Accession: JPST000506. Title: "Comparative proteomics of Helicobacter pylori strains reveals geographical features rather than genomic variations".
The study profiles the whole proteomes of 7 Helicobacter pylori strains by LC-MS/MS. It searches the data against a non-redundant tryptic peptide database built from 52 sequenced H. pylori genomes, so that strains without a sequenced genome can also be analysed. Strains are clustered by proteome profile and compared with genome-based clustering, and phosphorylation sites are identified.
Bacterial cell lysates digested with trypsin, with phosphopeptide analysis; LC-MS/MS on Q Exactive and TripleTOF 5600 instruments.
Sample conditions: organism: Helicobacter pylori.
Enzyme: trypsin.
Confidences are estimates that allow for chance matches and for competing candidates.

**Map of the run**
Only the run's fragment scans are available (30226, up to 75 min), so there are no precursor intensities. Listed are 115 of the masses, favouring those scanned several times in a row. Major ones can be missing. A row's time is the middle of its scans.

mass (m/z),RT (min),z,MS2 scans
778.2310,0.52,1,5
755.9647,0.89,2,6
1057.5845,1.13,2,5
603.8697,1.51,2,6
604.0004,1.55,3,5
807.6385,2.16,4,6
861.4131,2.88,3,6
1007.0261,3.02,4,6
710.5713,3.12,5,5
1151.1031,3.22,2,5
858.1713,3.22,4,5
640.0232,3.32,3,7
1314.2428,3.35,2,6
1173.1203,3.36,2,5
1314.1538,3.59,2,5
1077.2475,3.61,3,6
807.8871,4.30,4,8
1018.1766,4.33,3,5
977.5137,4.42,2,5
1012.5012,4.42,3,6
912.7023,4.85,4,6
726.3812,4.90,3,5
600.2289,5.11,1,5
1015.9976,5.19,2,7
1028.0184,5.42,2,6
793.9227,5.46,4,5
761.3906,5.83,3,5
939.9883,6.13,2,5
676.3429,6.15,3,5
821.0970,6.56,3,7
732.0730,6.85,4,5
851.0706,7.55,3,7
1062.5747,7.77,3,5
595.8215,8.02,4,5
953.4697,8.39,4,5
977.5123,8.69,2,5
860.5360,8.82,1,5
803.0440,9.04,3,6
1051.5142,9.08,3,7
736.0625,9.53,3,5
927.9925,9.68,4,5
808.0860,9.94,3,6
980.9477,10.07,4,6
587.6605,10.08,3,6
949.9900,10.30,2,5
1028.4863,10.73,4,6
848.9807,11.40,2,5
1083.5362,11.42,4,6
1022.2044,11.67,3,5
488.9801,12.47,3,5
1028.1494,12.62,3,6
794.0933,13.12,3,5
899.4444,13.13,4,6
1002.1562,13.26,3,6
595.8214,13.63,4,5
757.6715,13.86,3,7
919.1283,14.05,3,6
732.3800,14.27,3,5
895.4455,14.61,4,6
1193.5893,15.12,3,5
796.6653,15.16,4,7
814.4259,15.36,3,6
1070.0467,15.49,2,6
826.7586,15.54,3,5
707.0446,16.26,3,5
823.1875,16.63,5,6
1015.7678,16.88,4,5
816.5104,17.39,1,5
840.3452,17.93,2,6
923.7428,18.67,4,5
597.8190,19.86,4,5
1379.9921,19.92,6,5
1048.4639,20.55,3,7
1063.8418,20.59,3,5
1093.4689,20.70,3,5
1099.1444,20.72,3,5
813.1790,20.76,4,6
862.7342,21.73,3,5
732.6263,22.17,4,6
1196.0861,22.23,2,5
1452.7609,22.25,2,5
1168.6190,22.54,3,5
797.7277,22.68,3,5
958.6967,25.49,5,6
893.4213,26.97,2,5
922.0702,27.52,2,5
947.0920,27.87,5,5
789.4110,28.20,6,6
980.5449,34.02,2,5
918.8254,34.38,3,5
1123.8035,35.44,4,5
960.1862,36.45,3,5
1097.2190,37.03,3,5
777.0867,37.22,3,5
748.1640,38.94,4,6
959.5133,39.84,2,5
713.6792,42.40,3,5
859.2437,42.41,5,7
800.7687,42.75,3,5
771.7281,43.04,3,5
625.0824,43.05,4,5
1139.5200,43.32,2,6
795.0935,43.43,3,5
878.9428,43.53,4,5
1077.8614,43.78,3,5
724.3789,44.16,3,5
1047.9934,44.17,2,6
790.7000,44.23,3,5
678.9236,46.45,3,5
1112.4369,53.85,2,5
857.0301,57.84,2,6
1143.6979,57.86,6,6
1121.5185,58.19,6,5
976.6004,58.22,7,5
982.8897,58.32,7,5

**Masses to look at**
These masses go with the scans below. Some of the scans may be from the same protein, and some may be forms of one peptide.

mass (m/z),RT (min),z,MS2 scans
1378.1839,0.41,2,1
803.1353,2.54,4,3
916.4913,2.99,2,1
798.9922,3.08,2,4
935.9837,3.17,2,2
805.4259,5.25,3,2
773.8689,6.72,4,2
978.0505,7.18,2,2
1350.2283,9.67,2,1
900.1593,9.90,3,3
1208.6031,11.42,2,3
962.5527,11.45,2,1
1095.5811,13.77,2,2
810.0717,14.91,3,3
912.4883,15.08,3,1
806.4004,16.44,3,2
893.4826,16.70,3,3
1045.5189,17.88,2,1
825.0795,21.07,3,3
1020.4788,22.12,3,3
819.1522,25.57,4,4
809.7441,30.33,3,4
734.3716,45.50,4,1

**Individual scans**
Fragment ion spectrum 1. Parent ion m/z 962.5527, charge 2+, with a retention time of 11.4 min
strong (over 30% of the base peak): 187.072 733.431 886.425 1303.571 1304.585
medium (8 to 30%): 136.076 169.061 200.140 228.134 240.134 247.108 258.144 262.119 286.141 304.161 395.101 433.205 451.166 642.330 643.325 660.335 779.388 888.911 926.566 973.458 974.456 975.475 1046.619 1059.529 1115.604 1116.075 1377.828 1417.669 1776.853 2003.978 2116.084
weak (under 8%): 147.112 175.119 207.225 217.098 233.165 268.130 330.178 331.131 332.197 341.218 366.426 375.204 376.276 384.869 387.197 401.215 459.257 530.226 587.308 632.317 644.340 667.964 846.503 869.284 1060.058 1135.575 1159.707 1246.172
Assigned peaks:
* 147.112 = y(1)+
* 733.431 = y(7)+
* 846.503 = y(8)+
* 1046.619 = y(10)+
* 1159.707 = y(11)+
* 1377.828 = y(13)+
* 401.215 = b(4)-H2O+
* 233.165 = a(2)+
* 136.076 = imm Y
Call: LFGTQFALSLIPLGGYVK
Confidence: 0.90
Runners-up: none in contention
From: Putative zinc metalloprotease HP_0258 (HP_0258, P56136) (or a close relative)

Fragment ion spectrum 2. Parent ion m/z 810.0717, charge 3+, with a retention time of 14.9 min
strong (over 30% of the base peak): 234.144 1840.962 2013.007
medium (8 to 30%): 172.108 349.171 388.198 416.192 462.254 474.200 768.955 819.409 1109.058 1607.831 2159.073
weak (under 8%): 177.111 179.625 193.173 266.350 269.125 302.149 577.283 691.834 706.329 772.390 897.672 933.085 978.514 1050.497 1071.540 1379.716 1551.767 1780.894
Assigned peaks:
* 234.144 = y(2)+
* 349.171 = y(3)+
* 462.254 = y(4)+
* 577.283 = y(5)+
* 706.329 = y(6)+
* 819.409 = y(7)+
* 1840.962 = y(16)+
* 2013.007 = y(18)+
* 1109.058 = y(20)++
* 269.125 = b(4)+
* 416.192 = b(5)+
* 1071.540 = y(19)-H2O++
* 388.198 = a(5)+
* 302.149 = int(PGF)
* 474.200 = int(PGFGD)
Call: GGPGFGDPIERDLNAILEDLN[+0.9840]SK
Confidence: 0.99
Runners-up: none in contention
From: Acetone carboxylase subunit alpha (F7209_03990, A0ABD6HIV7)

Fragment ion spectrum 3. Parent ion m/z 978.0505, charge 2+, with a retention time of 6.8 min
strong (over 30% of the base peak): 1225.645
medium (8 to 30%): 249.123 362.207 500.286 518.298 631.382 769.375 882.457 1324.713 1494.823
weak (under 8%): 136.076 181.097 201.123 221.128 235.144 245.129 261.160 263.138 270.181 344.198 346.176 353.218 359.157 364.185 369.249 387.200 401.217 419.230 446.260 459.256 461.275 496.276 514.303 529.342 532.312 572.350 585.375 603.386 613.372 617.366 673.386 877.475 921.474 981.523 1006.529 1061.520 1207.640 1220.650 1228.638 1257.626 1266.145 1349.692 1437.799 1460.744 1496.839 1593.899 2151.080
Assigned peaks:
* 496.276 = y(4)+
* 769.375 = y(7)+
* 882.457 = y(8)+
* 981.523 = y(9)+
* 1225.645 = y(11)+
* 1324.713 = y(12)+
* 1437.799 = y(13)+
* 1494.823 = y(14)+
* 1593.899 = y(15)+
* 249.123 = b(2)+
* 362.207 = b(3)+
* 461.275 = b(4)+
* 518.298 = b(5)+
* 631.382 = b(6)+
* 1207.640 = y(11)-H2O+
* 344.198 = b(3)-H2O+
* 500.286 = b(5)-H2O+
* 613.372 = b(6)-H2O+
* 221.128 = a(2)+
* 603.386 = a(6)+
* 245.129 = int(PF)
* 261.160 = int(FI)
* 270.181 = int(IVG)
* 369.249 = int(VGLV)
* 514.303 = int(PFVIG)
Call: TFIVGLVPFVIGSETTFK
Confidence: 0.99
Runners-up: none in contention
From: Hydrogenase biosynthesis protein HydD (hydD, A0A0J8H6N2)

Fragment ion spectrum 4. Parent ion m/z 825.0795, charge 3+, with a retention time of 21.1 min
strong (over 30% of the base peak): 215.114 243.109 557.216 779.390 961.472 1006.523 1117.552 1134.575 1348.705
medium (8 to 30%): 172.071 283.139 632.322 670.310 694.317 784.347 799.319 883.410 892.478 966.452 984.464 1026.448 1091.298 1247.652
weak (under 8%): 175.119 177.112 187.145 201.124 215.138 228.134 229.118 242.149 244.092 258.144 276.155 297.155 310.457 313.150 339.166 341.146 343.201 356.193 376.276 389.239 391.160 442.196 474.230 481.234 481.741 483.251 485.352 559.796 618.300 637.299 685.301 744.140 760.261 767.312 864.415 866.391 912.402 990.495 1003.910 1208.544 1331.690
Assigned peaks:
* 276.155 = y(2)+
* 389.239 = y(3)+
* 632.322 = y(5)+
* 779.390 = y(6)+
* 892.478 = y(7)+
* 1006.523 = y(8)+
* 1134.575 = y(9)+
* 1247.652 = y(10)+
* 1348.705 = y(11)+
* 172.071 = b(1)+
* 243.109 = b(2)+
* 799.319 = b(7)+
* 912.402 = b(8)+
* 1026.448 = b(9)+
* 258.144 = y(2)-H2O+
* 1117.552 = y(9)-NH3+
* 1331.690 = y(11)-NH3+
* 1208.544 = b(11)-H2O+
* 215.114 = a(2)+
* 187.145 = int(TL-CO)
* 201.124 = int(VT)
* 215.138 = int(TL)
* 228.134 = int(LN)
* 229.118 = int(DL)
* 242.149 = int(LQ)
* 244.092 = int(NE)
* 313.150 = int(PTN)
* 356.193 = int(LQN)
* 391.160 = int(FNE)
* 557.216 = int(PTNED)
Call: [+57.0215]-NAPTNEDLNVTLQNIFNEIEK
Confidence: 0.85
Runners-up: none in contention
From: site-specific DNA-methyltransferase (adenine-specific) (BIZ48_03595, A0A1Q9J9G4)

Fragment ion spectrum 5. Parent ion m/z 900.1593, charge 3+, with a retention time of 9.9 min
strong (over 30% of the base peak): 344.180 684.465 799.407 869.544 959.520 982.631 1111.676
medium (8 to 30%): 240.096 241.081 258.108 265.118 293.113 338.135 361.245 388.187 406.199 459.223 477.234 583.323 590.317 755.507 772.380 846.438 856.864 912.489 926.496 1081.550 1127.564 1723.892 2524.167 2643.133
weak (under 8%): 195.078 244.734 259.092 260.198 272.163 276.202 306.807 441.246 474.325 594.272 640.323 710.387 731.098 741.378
Assigned peaks:
* 260.198 = y(2)+
* 361.245 = y(3)+
* 474.325 = y(4)+
* 684.465 = y(6)+
* 755.507 = y(7)+
* 869.544 = y(8)+
* 982.631 = y(9)+
* 1111.676 = y(10)+
* 293.113 = b(2)+
* 406.199 = b(3)+
* 477.234 = b(4)+
* 590.317 = b(5)+
* 846.438 = b(8)+
* 959.520 = b(9)+
* 388.187 = b(3)-H2O+
* 459.223 = b(4)-H2O+
* 772.380 = b(7)-NH3+
* 265.118 = a(2)+
* 240.096 = int(EQ-H2O)
* 241.081 = int(EE-H2O)
* 258.108 = int(EQ)
* 259.092 = int(EE)
Call: EYLALAQGIIEEEQEINAPILTIK
Confidence: 0.99
Runners-up: none in contention
From: RNA pseudouridylate synthase (HGK51_04665, A0ABD7CCZ5)

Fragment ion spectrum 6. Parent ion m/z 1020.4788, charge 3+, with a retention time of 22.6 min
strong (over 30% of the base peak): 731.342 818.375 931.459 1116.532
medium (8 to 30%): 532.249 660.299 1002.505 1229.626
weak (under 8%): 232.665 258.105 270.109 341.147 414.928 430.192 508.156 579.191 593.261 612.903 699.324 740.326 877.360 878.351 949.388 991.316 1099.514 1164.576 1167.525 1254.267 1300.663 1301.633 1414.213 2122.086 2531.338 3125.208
Assigned peaks:
* 532.249 = y(4)+
* 660.299 = y(5)+
* 731.342 = y(6)+
* 818.375 = y(7)+
* 931.459 = y(8)+
* 1002.505 = y(9)+
* 1116.532 = y(10)+
* 1229.626 = y(11)+
* 1300.663 = y(12)+
* 593.261 = b(6)+
* 740.326 = b(7)+
* 1099.514 = y(10)-NH3+
* 270.109 = b(3)-H2O+
* 341.147 = b(4)-H2O+
* 508.156 = int(SC[+57.0215]ME)
Call: AESAYAFNTLIASC[+57.0215]MEALNALSAQNNER
Confidence: 0.90
Runners-up: none in contention
From: a variant or close relative of Leucine--tRNA ligase (leuS, Q9ZJ63)

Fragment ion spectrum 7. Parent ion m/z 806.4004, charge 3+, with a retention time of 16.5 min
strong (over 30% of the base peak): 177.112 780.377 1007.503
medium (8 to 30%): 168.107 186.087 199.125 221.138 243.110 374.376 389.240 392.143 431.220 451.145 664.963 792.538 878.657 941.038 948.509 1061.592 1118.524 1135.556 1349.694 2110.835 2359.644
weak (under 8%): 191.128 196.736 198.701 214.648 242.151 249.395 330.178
Assigned peaks:
* 389.240 = y(3)+
* 780.377 = y(6)+
* 1007.503 = y(8)+
* 1135.556 = y(9)+
* 1349.694 = y(11)+
* 186.087 = b(2)+
* 242.151 = int(LQ)
* 243.110 = int(QN)
* 392.143 = int(FN[+0.9840]E)
Call: NAPTNEDLNVTLQNIFN[+0.9840]EIEK
Confidence: 0.85
Runners-up: none in contention
From: site-specific DNA-methyltransferase (adenine-specific) (BIZ48_03595, A0A1Q9J9G4)

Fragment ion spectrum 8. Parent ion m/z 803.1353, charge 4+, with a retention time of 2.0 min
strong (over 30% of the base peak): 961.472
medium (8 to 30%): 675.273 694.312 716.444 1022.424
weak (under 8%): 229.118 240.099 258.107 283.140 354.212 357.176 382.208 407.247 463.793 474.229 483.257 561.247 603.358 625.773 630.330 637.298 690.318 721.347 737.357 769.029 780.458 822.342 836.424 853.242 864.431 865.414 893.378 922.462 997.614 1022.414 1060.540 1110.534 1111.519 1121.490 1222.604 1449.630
Assigned peaks:
* 474.229 = y(4)+
* 637.298 = y(5)+
* 694.312 = y(6)+
* 864.431 = y(8)+
* 961.472 = y(9)+
* 1060.540 = y(10)+
* 675.273 = b(5)+
* 822.342 = b(6)+
* 893.378 = b(7)+
* 1022.424 = b(8)+
* 1121.490 = b(9)+
* 1449.630 = b(12)+
* 836.424 = y(16)-H2O++
* 229.118 = int(EV)
* 240.099 = int(EQ-H2O)
* 258.107 = int(EQ)
* 283.140 = int(PAN)
* 357.176 = int(VEQ)
* 382.208 = int(PANV)
Call: [+57.0215]-NPENYFAEVEQAAFTPANVVPGIGYSPDR
Confidence: 0.35
Runners-up: none in contention
From: a variant or close relative of Catalase (katA, P77872), if the peptide is right

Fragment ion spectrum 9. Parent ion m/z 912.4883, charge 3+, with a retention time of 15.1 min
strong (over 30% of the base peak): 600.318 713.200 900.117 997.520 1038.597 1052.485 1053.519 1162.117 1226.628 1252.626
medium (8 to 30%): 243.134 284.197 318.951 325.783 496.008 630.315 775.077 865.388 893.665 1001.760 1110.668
Assigned peaks:
* 630.315 = y(5)+
* 1052.485 = y(9)+
* 1252.626 = y(11)+
* 1162.117 = y(20)++
* 1226.628 = y(21)++
* 284.197 = b(3)+
* 1110.668 = b(10)+
* 243.134 = int(IE)
Call: GIIESLDLLRPIYSLTSAYGH[+57.0215]FGR
Confidence: 0.35
Runners-up: none in contention
From: S-adenosylmethionine synthase (metK, P56460), if the peptide is right

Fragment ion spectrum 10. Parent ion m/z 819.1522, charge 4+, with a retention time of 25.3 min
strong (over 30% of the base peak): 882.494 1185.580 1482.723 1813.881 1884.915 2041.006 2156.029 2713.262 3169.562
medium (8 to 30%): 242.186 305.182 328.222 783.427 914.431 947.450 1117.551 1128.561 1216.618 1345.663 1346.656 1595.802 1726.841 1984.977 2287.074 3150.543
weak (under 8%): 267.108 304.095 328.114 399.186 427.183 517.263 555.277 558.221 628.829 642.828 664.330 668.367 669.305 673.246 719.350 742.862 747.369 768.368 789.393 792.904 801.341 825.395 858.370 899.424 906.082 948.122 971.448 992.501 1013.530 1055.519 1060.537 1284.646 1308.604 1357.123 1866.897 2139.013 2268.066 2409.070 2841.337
Assigned peaks: no ion series assigned
Call: no confident match

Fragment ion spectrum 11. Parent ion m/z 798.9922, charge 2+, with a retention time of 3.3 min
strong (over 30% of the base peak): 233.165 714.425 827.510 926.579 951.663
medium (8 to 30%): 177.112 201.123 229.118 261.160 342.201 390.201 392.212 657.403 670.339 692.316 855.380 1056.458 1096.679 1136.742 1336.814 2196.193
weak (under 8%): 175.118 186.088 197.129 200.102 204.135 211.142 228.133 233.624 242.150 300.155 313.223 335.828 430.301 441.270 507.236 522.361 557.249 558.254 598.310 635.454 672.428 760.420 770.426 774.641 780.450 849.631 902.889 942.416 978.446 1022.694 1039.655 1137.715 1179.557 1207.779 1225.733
Assigned peaks:
* 204.135 = y(2)+
* 430.301 = y(4)+
* 951.663 = y(9)+
* 1022.694 = y(10)+
* 1136.742 = y(11)+
* 1207.779 = y(12)+
* 1336.814 = y(13)+
* 261.160 = b(2)+
* 390.201 = b(3)+
* 558.254 = b(5)-NH3+
* 233.165 = a(2)+
* 522.361 = int(PLIVV)
Call: LFEANAPLIVVLLGK
Confidence: 0.99
Runners-up: none in contention
From: Uracil-DNA glycosylase (ung, A0AAW9KDP6)

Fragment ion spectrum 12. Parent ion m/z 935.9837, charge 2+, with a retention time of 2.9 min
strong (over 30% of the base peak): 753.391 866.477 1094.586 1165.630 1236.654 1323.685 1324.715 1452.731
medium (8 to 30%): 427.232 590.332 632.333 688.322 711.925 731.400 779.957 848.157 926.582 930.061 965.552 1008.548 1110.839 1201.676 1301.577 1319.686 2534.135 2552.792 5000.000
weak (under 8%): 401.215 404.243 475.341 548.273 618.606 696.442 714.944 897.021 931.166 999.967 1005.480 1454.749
Assigned peaks:
* 590.332 = y(5)+
* 753.391 = y(6)+
* 866.477 = y(7)+
* 965.552 = y(8)+
* 1094.586 = y(9)+
* 1165.630 = y(10)+
* 1236.654 = y(11)+
* 1323.685 = y(12)+
* 1452.731 = y(13)+
* 548.273 = b(5)+
* 1005.480 = b(10)+
* 401.215 = b(4)-H2O+
* 688.322 = b(7)-H2O+
Call: FASLESAAEVLYQFAPK
Confidence: 0.99
Runners-up: none in contention
From: Vacuolating cytotoxin autotransporter (vacA, A0A286P1E1)

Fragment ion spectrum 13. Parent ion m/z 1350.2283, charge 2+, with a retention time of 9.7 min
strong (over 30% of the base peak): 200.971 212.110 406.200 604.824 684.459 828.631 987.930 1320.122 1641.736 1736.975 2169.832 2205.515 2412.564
Assigned peaks: no ion series assigned
Call: no confident match

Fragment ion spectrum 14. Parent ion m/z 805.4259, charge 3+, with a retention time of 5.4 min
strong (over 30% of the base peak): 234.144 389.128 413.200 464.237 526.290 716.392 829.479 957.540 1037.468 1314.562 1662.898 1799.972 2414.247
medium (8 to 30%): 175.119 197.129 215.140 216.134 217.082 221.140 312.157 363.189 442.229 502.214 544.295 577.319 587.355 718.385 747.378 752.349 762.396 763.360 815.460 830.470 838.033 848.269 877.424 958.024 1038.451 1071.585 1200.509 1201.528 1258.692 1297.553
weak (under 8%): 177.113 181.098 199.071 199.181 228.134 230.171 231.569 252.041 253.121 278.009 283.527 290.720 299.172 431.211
Assigned peaks:
* 175.119 = y(1)+
* 587.355 = y(5)+
* 716.392 = y(6)+
* 829.479 = y(7)+
* 1258.692 = y(11)+
* 1662.898 = y(15)+
* 1799.972 = y(16)+
* 217.082 = b(2)+
* 389.128 = b(3)+
* 502.214 = b(4)+
* 752.349 = b(6)+
* 199.071 = b(2)-H2O+
* 2414.247 = precursor+
Call: SED[+57.0215]IIHSFGIDVSKIEAVIER
Confidence: 0.65
Runners-up: [+57.0215]-SEDIIHSFGIDVSKIEAVIER [0.10]
Too few site-determining ions to place the modification firmly.
From: a variant or close relative of Neuraminyllactose-binding hemagglutinin (HPATCC43504_01196, A0AAD1G3T1), if the peptide is right

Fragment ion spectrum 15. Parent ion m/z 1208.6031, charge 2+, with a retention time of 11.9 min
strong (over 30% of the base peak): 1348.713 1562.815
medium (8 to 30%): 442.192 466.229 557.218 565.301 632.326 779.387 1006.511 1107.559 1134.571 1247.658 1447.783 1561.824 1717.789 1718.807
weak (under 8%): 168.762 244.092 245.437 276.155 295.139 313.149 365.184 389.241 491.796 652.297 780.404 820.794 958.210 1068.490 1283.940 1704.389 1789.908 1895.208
Relative to scan 4, the neutral mass is about 57.03 Da lighter. The peaks in common include that scan's y(2)+, y(3)+, y(5)+, y(6)+, y(8)+, y(9)+, y(10)+ and y(11)+.
Assigned peaks:
* 276.155 = y(2)+
* 389.241 = y(3)+
* 632.326 = y(5)+
* 779.387 = y(6)+
* 1006.511 = y(8)+
* 1134.571 = y(9)+
* 1247.658 = y(10)+
* 1348.713 = y(11)+
* 1447.783 = y(12)+
* 1561.824 = y(13)+
* 1789.908 = y(15)+
* 1068.490 = b(10)+
* 1107.559 = y(19)-NH3++
* 244.092 = int(NE)
* 295.139 = int(PTN-H2O)
* 313.149 = int(PTN)
* 442.192 = int(PTNE)
* 557.218 = int(PTNED)
* 1562.815 = y(13)+ isotope
Call: NAPTNEDLNVTLQNIFNEIEK
Confidence: 0.99
Runners-up: none in contention
From: site-specific DNA-methyltransferase (adenine-specific) (BIZ48_03595, A0A1Q9J9G4)

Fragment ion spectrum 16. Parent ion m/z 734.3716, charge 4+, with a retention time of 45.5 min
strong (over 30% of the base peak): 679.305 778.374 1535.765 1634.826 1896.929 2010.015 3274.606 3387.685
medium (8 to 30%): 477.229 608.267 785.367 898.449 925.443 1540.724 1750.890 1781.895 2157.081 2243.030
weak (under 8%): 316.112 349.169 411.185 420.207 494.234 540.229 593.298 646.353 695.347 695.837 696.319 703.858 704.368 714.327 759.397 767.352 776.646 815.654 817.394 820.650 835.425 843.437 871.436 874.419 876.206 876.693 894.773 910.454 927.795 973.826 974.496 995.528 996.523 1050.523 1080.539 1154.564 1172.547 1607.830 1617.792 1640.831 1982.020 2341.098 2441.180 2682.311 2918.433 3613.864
Assigned peaks:
* 349.169 = y(3)+
* 420.207 = y(4)+
* 477.229 = y(5)+
* 608.267 = y(6)+
* 679.305 = y(7)+
* 778.374 = y(8)+
* 925.443 = y(9)+
* 646.353 = b(12)++
* 703.858 = b(13)++
* 1535.765 = b(14)+
* 1634.826 = b(15)+
* 1781.895 = b(16)+
* 1896.929 = b(17)+
* 2010.015 = b(18)+
* 2157.081 = b(19)+
* 695.347 = b(13)-NH3++
* 1617.792 = b(15)-NH3+
* 2441.180 = b(22)-NH3+
* 1982.020 = a(18)+
Call: IDKPAAEPDRVVDEVFDLFVAMGASDK
Confidence: 0.99
Runners-up: none in contention
From: Large ribosomal subunit assembly factor BipA (bipA, O25225)

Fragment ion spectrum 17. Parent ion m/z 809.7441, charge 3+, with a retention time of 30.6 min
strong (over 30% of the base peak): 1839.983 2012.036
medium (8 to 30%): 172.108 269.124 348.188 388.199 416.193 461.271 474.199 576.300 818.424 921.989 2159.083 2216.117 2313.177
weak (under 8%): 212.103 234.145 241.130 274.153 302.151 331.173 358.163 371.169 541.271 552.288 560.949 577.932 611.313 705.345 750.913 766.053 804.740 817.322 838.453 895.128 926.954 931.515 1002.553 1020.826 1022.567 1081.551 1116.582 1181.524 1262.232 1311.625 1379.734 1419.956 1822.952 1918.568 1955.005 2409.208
Relative to scan 2, the neutral mass is about 0.98 Da lighter. Recurring here: scan 2's b(4)+, b(5)+ and y(2)+. Shifted by that mass: that scan's y(3)+ to 348.188, y(4)+ to 461.271, y(5)+ to 576.300, y(6)+ to 705.345, y(7)+ to 818.424.
Assigned peaks:
* 234.145 = y(2)+
* 348.188 = y(3)+
* 461.271 = y(4)+
* 576.300 = y(5)+
* 705.345 = y(6)+
* 818.424 = y(7)+
* 931.515 = y(8)+
* 1002.553 = y(9)+
* 1116.582 = y(10)+
* 750.913 = y(13)++
* 1839.983 = y(16)+
* 1955.005 = y(17)+
* 2012.036 = y(18)+
* 2159.083 = y(19)+
* 2216.117 = y(20)+
* 2313.177 = y(21)+
* 212.103 = b(3)+
* 269.124 = b(4)+
* 416.193 = b(5)+
* 1311.625 = b(13)+
* 1822.952 = y(16)-NH3+
* 1181.524 = b(12)-NH3+
* 241.130 = a(4)+
* 388.199 = a(5)+
* 302.151 = int(PGF)
* 358.163 = int(LED)
* 474.199 = int(PGFGD)
* 611.313 = int(PIERD)
Call: GGPGFGDPIERDLNAILEDLNSK
Confidence: 0.99
Runners-up: none in contention
From: Acetone carboxylase subunit alpha (F7209_03990, A0ABD6HIV7)

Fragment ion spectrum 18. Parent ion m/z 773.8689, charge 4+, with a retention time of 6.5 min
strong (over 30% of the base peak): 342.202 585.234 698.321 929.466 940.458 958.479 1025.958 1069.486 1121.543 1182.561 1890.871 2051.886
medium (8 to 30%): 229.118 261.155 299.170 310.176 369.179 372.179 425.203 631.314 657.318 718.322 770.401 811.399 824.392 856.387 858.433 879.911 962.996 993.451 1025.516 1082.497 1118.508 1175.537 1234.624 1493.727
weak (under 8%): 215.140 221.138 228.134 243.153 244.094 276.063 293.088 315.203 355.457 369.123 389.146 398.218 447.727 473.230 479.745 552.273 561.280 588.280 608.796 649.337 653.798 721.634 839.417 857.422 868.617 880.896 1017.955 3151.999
Assigned peaks:
* 261.155 = y(2)+
* 398.218 = y(3)+
* 856.387 = y(7)+
* 993.451 = y(8)+
* 653.798 = y(11)++
* 718.322 = y(12)++
* 824.392 = y(14)++
* 1890.871 = y(16)+
* 1025.958 = y(17)++
* 1082.497 = y(18)++
* 229.118 = b(2)+
* 342.202 = b(3)+
* 631.314 = b(6)+
* 858.433 = b(8)+
* 929.466 = b(9)+
* 879.911 = y(15)-NH3++
* 299.170 = int(ALN)
* 389.146 = int(LC[+57.0215]D)
Call: LDLMSALNALC[+57.0215]DQVLENQAHDQQSHNK
Confidence: 0.99
Runners-up: none in contention
From: Uncharacterized protein (F7218_03495, A0A7K1NZS3)

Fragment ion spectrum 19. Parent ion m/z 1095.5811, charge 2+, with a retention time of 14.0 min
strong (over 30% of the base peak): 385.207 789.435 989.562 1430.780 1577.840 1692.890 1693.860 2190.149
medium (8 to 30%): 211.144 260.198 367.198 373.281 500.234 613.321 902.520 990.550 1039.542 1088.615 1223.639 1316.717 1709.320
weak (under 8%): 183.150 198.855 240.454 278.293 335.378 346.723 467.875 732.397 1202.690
Assigned peaks:
* 260.198 = y(2)+
* 373.281 = y(3)+
* 789.435 = y(7)+
* 902.520 = y(8)+
* 989.562 = y(9)+
* 1088.615 = y(10)+
* 1316.717 = y(12)+
* 1430.780 = y(13)+
* 1577.840 = y(14)+
* 1692.890 = y(15)+
* 211.144 = b(2)+
* 385.207 = b(4)+
* 613.321 = b(6)+
* 367.198 = b(4)-H2O+
* 183.150 = a(2)+
* 2190.149 = precursor+
* 500.234 = int(PSSID)
Call: LPSSIDFNDLVSIGTEELIK
Confidence: 0.99
Runners-up: none in contention
From: RNA polymerase sigma factor FliA (HK440_02960, A0AAE7ANX7)

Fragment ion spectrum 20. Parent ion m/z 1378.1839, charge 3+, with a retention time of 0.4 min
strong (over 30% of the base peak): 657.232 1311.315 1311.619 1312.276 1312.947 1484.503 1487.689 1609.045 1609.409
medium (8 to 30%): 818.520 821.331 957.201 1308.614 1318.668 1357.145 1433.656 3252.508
Assigned peaks: no ion series assigned
Call: unassigned

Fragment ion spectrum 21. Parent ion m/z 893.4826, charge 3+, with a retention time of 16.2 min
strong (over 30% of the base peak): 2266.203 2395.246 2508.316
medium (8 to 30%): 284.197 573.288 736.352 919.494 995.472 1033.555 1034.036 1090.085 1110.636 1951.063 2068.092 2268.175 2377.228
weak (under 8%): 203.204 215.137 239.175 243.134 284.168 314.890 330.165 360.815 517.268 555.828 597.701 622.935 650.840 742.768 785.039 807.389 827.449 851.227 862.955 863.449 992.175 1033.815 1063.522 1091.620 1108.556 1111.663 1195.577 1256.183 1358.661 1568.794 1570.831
Assigned peaks:
* 573.288 = y(5)+
* 736.352 = y(6)+
* 807.389 = y(7)+
* 995.472 = y(9)+
* 1108.556 = y(10)+
* 1195.577 = y(11)+
* 1358.661 = y(12)+
* 1568.794 = y(14)+
* 862.955 = y(15)++
* 919.494 = y(16)++
* 1951.063 = y(17)+
* 1033.555 = y(18)++
* 1090.085 = y(19)++
* 2266.203 = y(20)+
* 2395.246 = y(21)+
* 2508.316 = y(22)+
* 284.197 = b(3)+
* 1110.636 = b(10)+
* 555.828 = b(10)++
* 2377.228 = y(21)-H2O+
* 215.137 = int(LT)
* 243.134 = int(IE)
* 330.165 = int(IES)
Call: GIIESLDLLRPIYSLTSAYGHFGR
Confidence: 0.99
Runners-up: none in contention
From: S-adenosylmethionine synthase (metK, P56460)

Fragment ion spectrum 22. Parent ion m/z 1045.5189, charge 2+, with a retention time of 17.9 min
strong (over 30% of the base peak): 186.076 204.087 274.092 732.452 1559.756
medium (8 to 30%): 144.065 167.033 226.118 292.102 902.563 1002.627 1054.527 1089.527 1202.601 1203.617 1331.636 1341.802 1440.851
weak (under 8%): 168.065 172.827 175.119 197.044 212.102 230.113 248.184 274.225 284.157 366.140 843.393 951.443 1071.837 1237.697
Assigned peaks:
* 175.119 = y(1)+
* 1089.527 = y(8)+
* 1202.601 = y(9)+
* 1331.636 = y(10)+
* 1559.756 = y(12)+
* 230.113 = b(2)+
* 212.102 = b(2)-H2O+
Call: TQSTIDLELEEVEELWR
Confidence: 0.45
Runners-up: TQSTIDLEIEEVEELWR [0.45]
I/L variants: identical fragment masses.
From: Recombination protein RecO (recO, A0A438VNU5)

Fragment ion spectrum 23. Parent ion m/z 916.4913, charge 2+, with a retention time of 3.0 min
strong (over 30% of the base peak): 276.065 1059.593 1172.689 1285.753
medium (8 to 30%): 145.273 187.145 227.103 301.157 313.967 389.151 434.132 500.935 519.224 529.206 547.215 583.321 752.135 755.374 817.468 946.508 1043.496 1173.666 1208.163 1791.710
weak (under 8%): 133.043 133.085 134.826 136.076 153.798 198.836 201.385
Assigned peaks:
* 817.468 = y(7)+
* 946.508 = y(8)+
* 1059.593 = y(9)+
* 1172.689 = y(10)+
* 1285.753 = y(11)+
* 434.132 = b(4)+
* 547.215 = b(5)+
* 529.206 = b(5)-H2O+
* 755.374 = b(7)-H2O+
* 519.224 = a(5)+
* 276.065 = int(C[+57.0215]D)
* 389.151 = int(C[+57.0215]DI)
* 133.043 = imm C(cam)
Call: SAC[+57.0215]DILLLEEDLSLLK
Confidence: 0.90
Runners-up: none in contention
From: Copper-transporting ATPase (C2R72_01265, A0A2T6VV17)

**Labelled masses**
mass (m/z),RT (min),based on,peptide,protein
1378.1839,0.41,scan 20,no label,-
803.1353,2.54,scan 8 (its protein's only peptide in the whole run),[+57.0215]-NPENYFAEVEQAAFTPANVVPGIGYSPDR (only a guess),"a variant or close relative of katA, if the peptide is right (rests on one peptide)"
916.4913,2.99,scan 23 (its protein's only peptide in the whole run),SAC[+57.0215]DILLLEEDLSLLK,Copper-transporting ATPase (A0A2T6VV17) (rests on one peptide)
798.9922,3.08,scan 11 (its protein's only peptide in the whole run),LFEANAPLIVVLLGK,ung (rests on one peptide)
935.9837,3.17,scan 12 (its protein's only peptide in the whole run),FASLESAAEVLYQFAPK,vacA (rests on one peptide)
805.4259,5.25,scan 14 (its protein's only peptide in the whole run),SED[+57.0215]IIHSFGIDVSKIEAVIER (uncertain),"a variant or close relative of Neuraminyllactose-binding hemagglutinin (A0AAD1G3T1), if the peptide is right (rests on one peptide)"
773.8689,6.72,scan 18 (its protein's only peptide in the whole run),LDLMSALNALC[+57.0215]DQVLENQAHDQQSHNK,Uncharacterized protein (A0A7K1NZS3) (rests on one peptide)
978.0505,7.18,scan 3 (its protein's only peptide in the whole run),TFIVGLVPFVIGSETTFK,hydD (rests on one peptide)
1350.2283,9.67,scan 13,no label,-
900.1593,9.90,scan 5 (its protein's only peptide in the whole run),EYLALAQGIIEEEQEINAPILTIK,RNA pseudouridylate synthase (A0ABD7CCZ5) (rests on one peptide)
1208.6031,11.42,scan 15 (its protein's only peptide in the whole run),NAPTNEDLNVTLQNIFNEIEK,site-specific DNA-methyltransferase (adenine-specific) (A0A1Q9J9G4) (rests on one peptide)
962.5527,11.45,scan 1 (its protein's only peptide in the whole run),LFGTQFALSLIPLGGYVK,HP_0258 (or a close relative) (rests on one peptide)
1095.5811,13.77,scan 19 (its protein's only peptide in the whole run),LPSSIDFNDLVSIGTEELIK,RNA polymerase sigma factor FliA (A0AAE7ANX7) (rests on one peptide)
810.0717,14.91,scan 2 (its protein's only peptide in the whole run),GGPGFGDPIERDLNAILEDLN[+0.9840]SK,Acetone carboxylase subunit alpha (A0ABD6HIV7) (rests on one peptide)
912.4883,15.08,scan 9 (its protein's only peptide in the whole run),GIIESLDLLRPIYSLTSAYGH[+57.0215]FGR (only a guess),"metK, if the peptide is right (rests on one peptide)"
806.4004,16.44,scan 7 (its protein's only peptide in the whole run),NAPTNEDLNVTLQNIFN[+0.9840]EIEK,site-specific DNA-methyltransferase (adenine-specific) (A0A1Q9J9G4) (rests on one peptide)
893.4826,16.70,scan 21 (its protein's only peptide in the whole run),GIIESLDLLRPIYSLTSAYGHFGR,metK (rests on one peptide)
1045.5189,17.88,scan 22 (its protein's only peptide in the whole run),TQSTIDLELEEVEELWR (I or L uncertain),recO (rests on one peptide)
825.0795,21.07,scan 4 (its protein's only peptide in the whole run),[+57.0215]-NAPTNEDLNVTLQNIFNEIEK,site-specific DNA-methyltransferase (adenine-specific) (A0A1Q9J9G4) (rests on one peptide)
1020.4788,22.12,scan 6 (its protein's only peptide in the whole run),AESAYAFNTLIASC[+57.0215]MEALNALSAQNNER,a variant or close relative of leuS (rests on one peptide)
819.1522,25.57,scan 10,no label,-
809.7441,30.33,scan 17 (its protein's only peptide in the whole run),GGPGFGDPIERDLNAILEDLNSK,Acetone carboxylase subunit alpha (A0ABD6HIV7) (rests on one peptide)
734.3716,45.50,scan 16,IDKPAAEPDRVVDEVFDLFVAMGASDK,bipA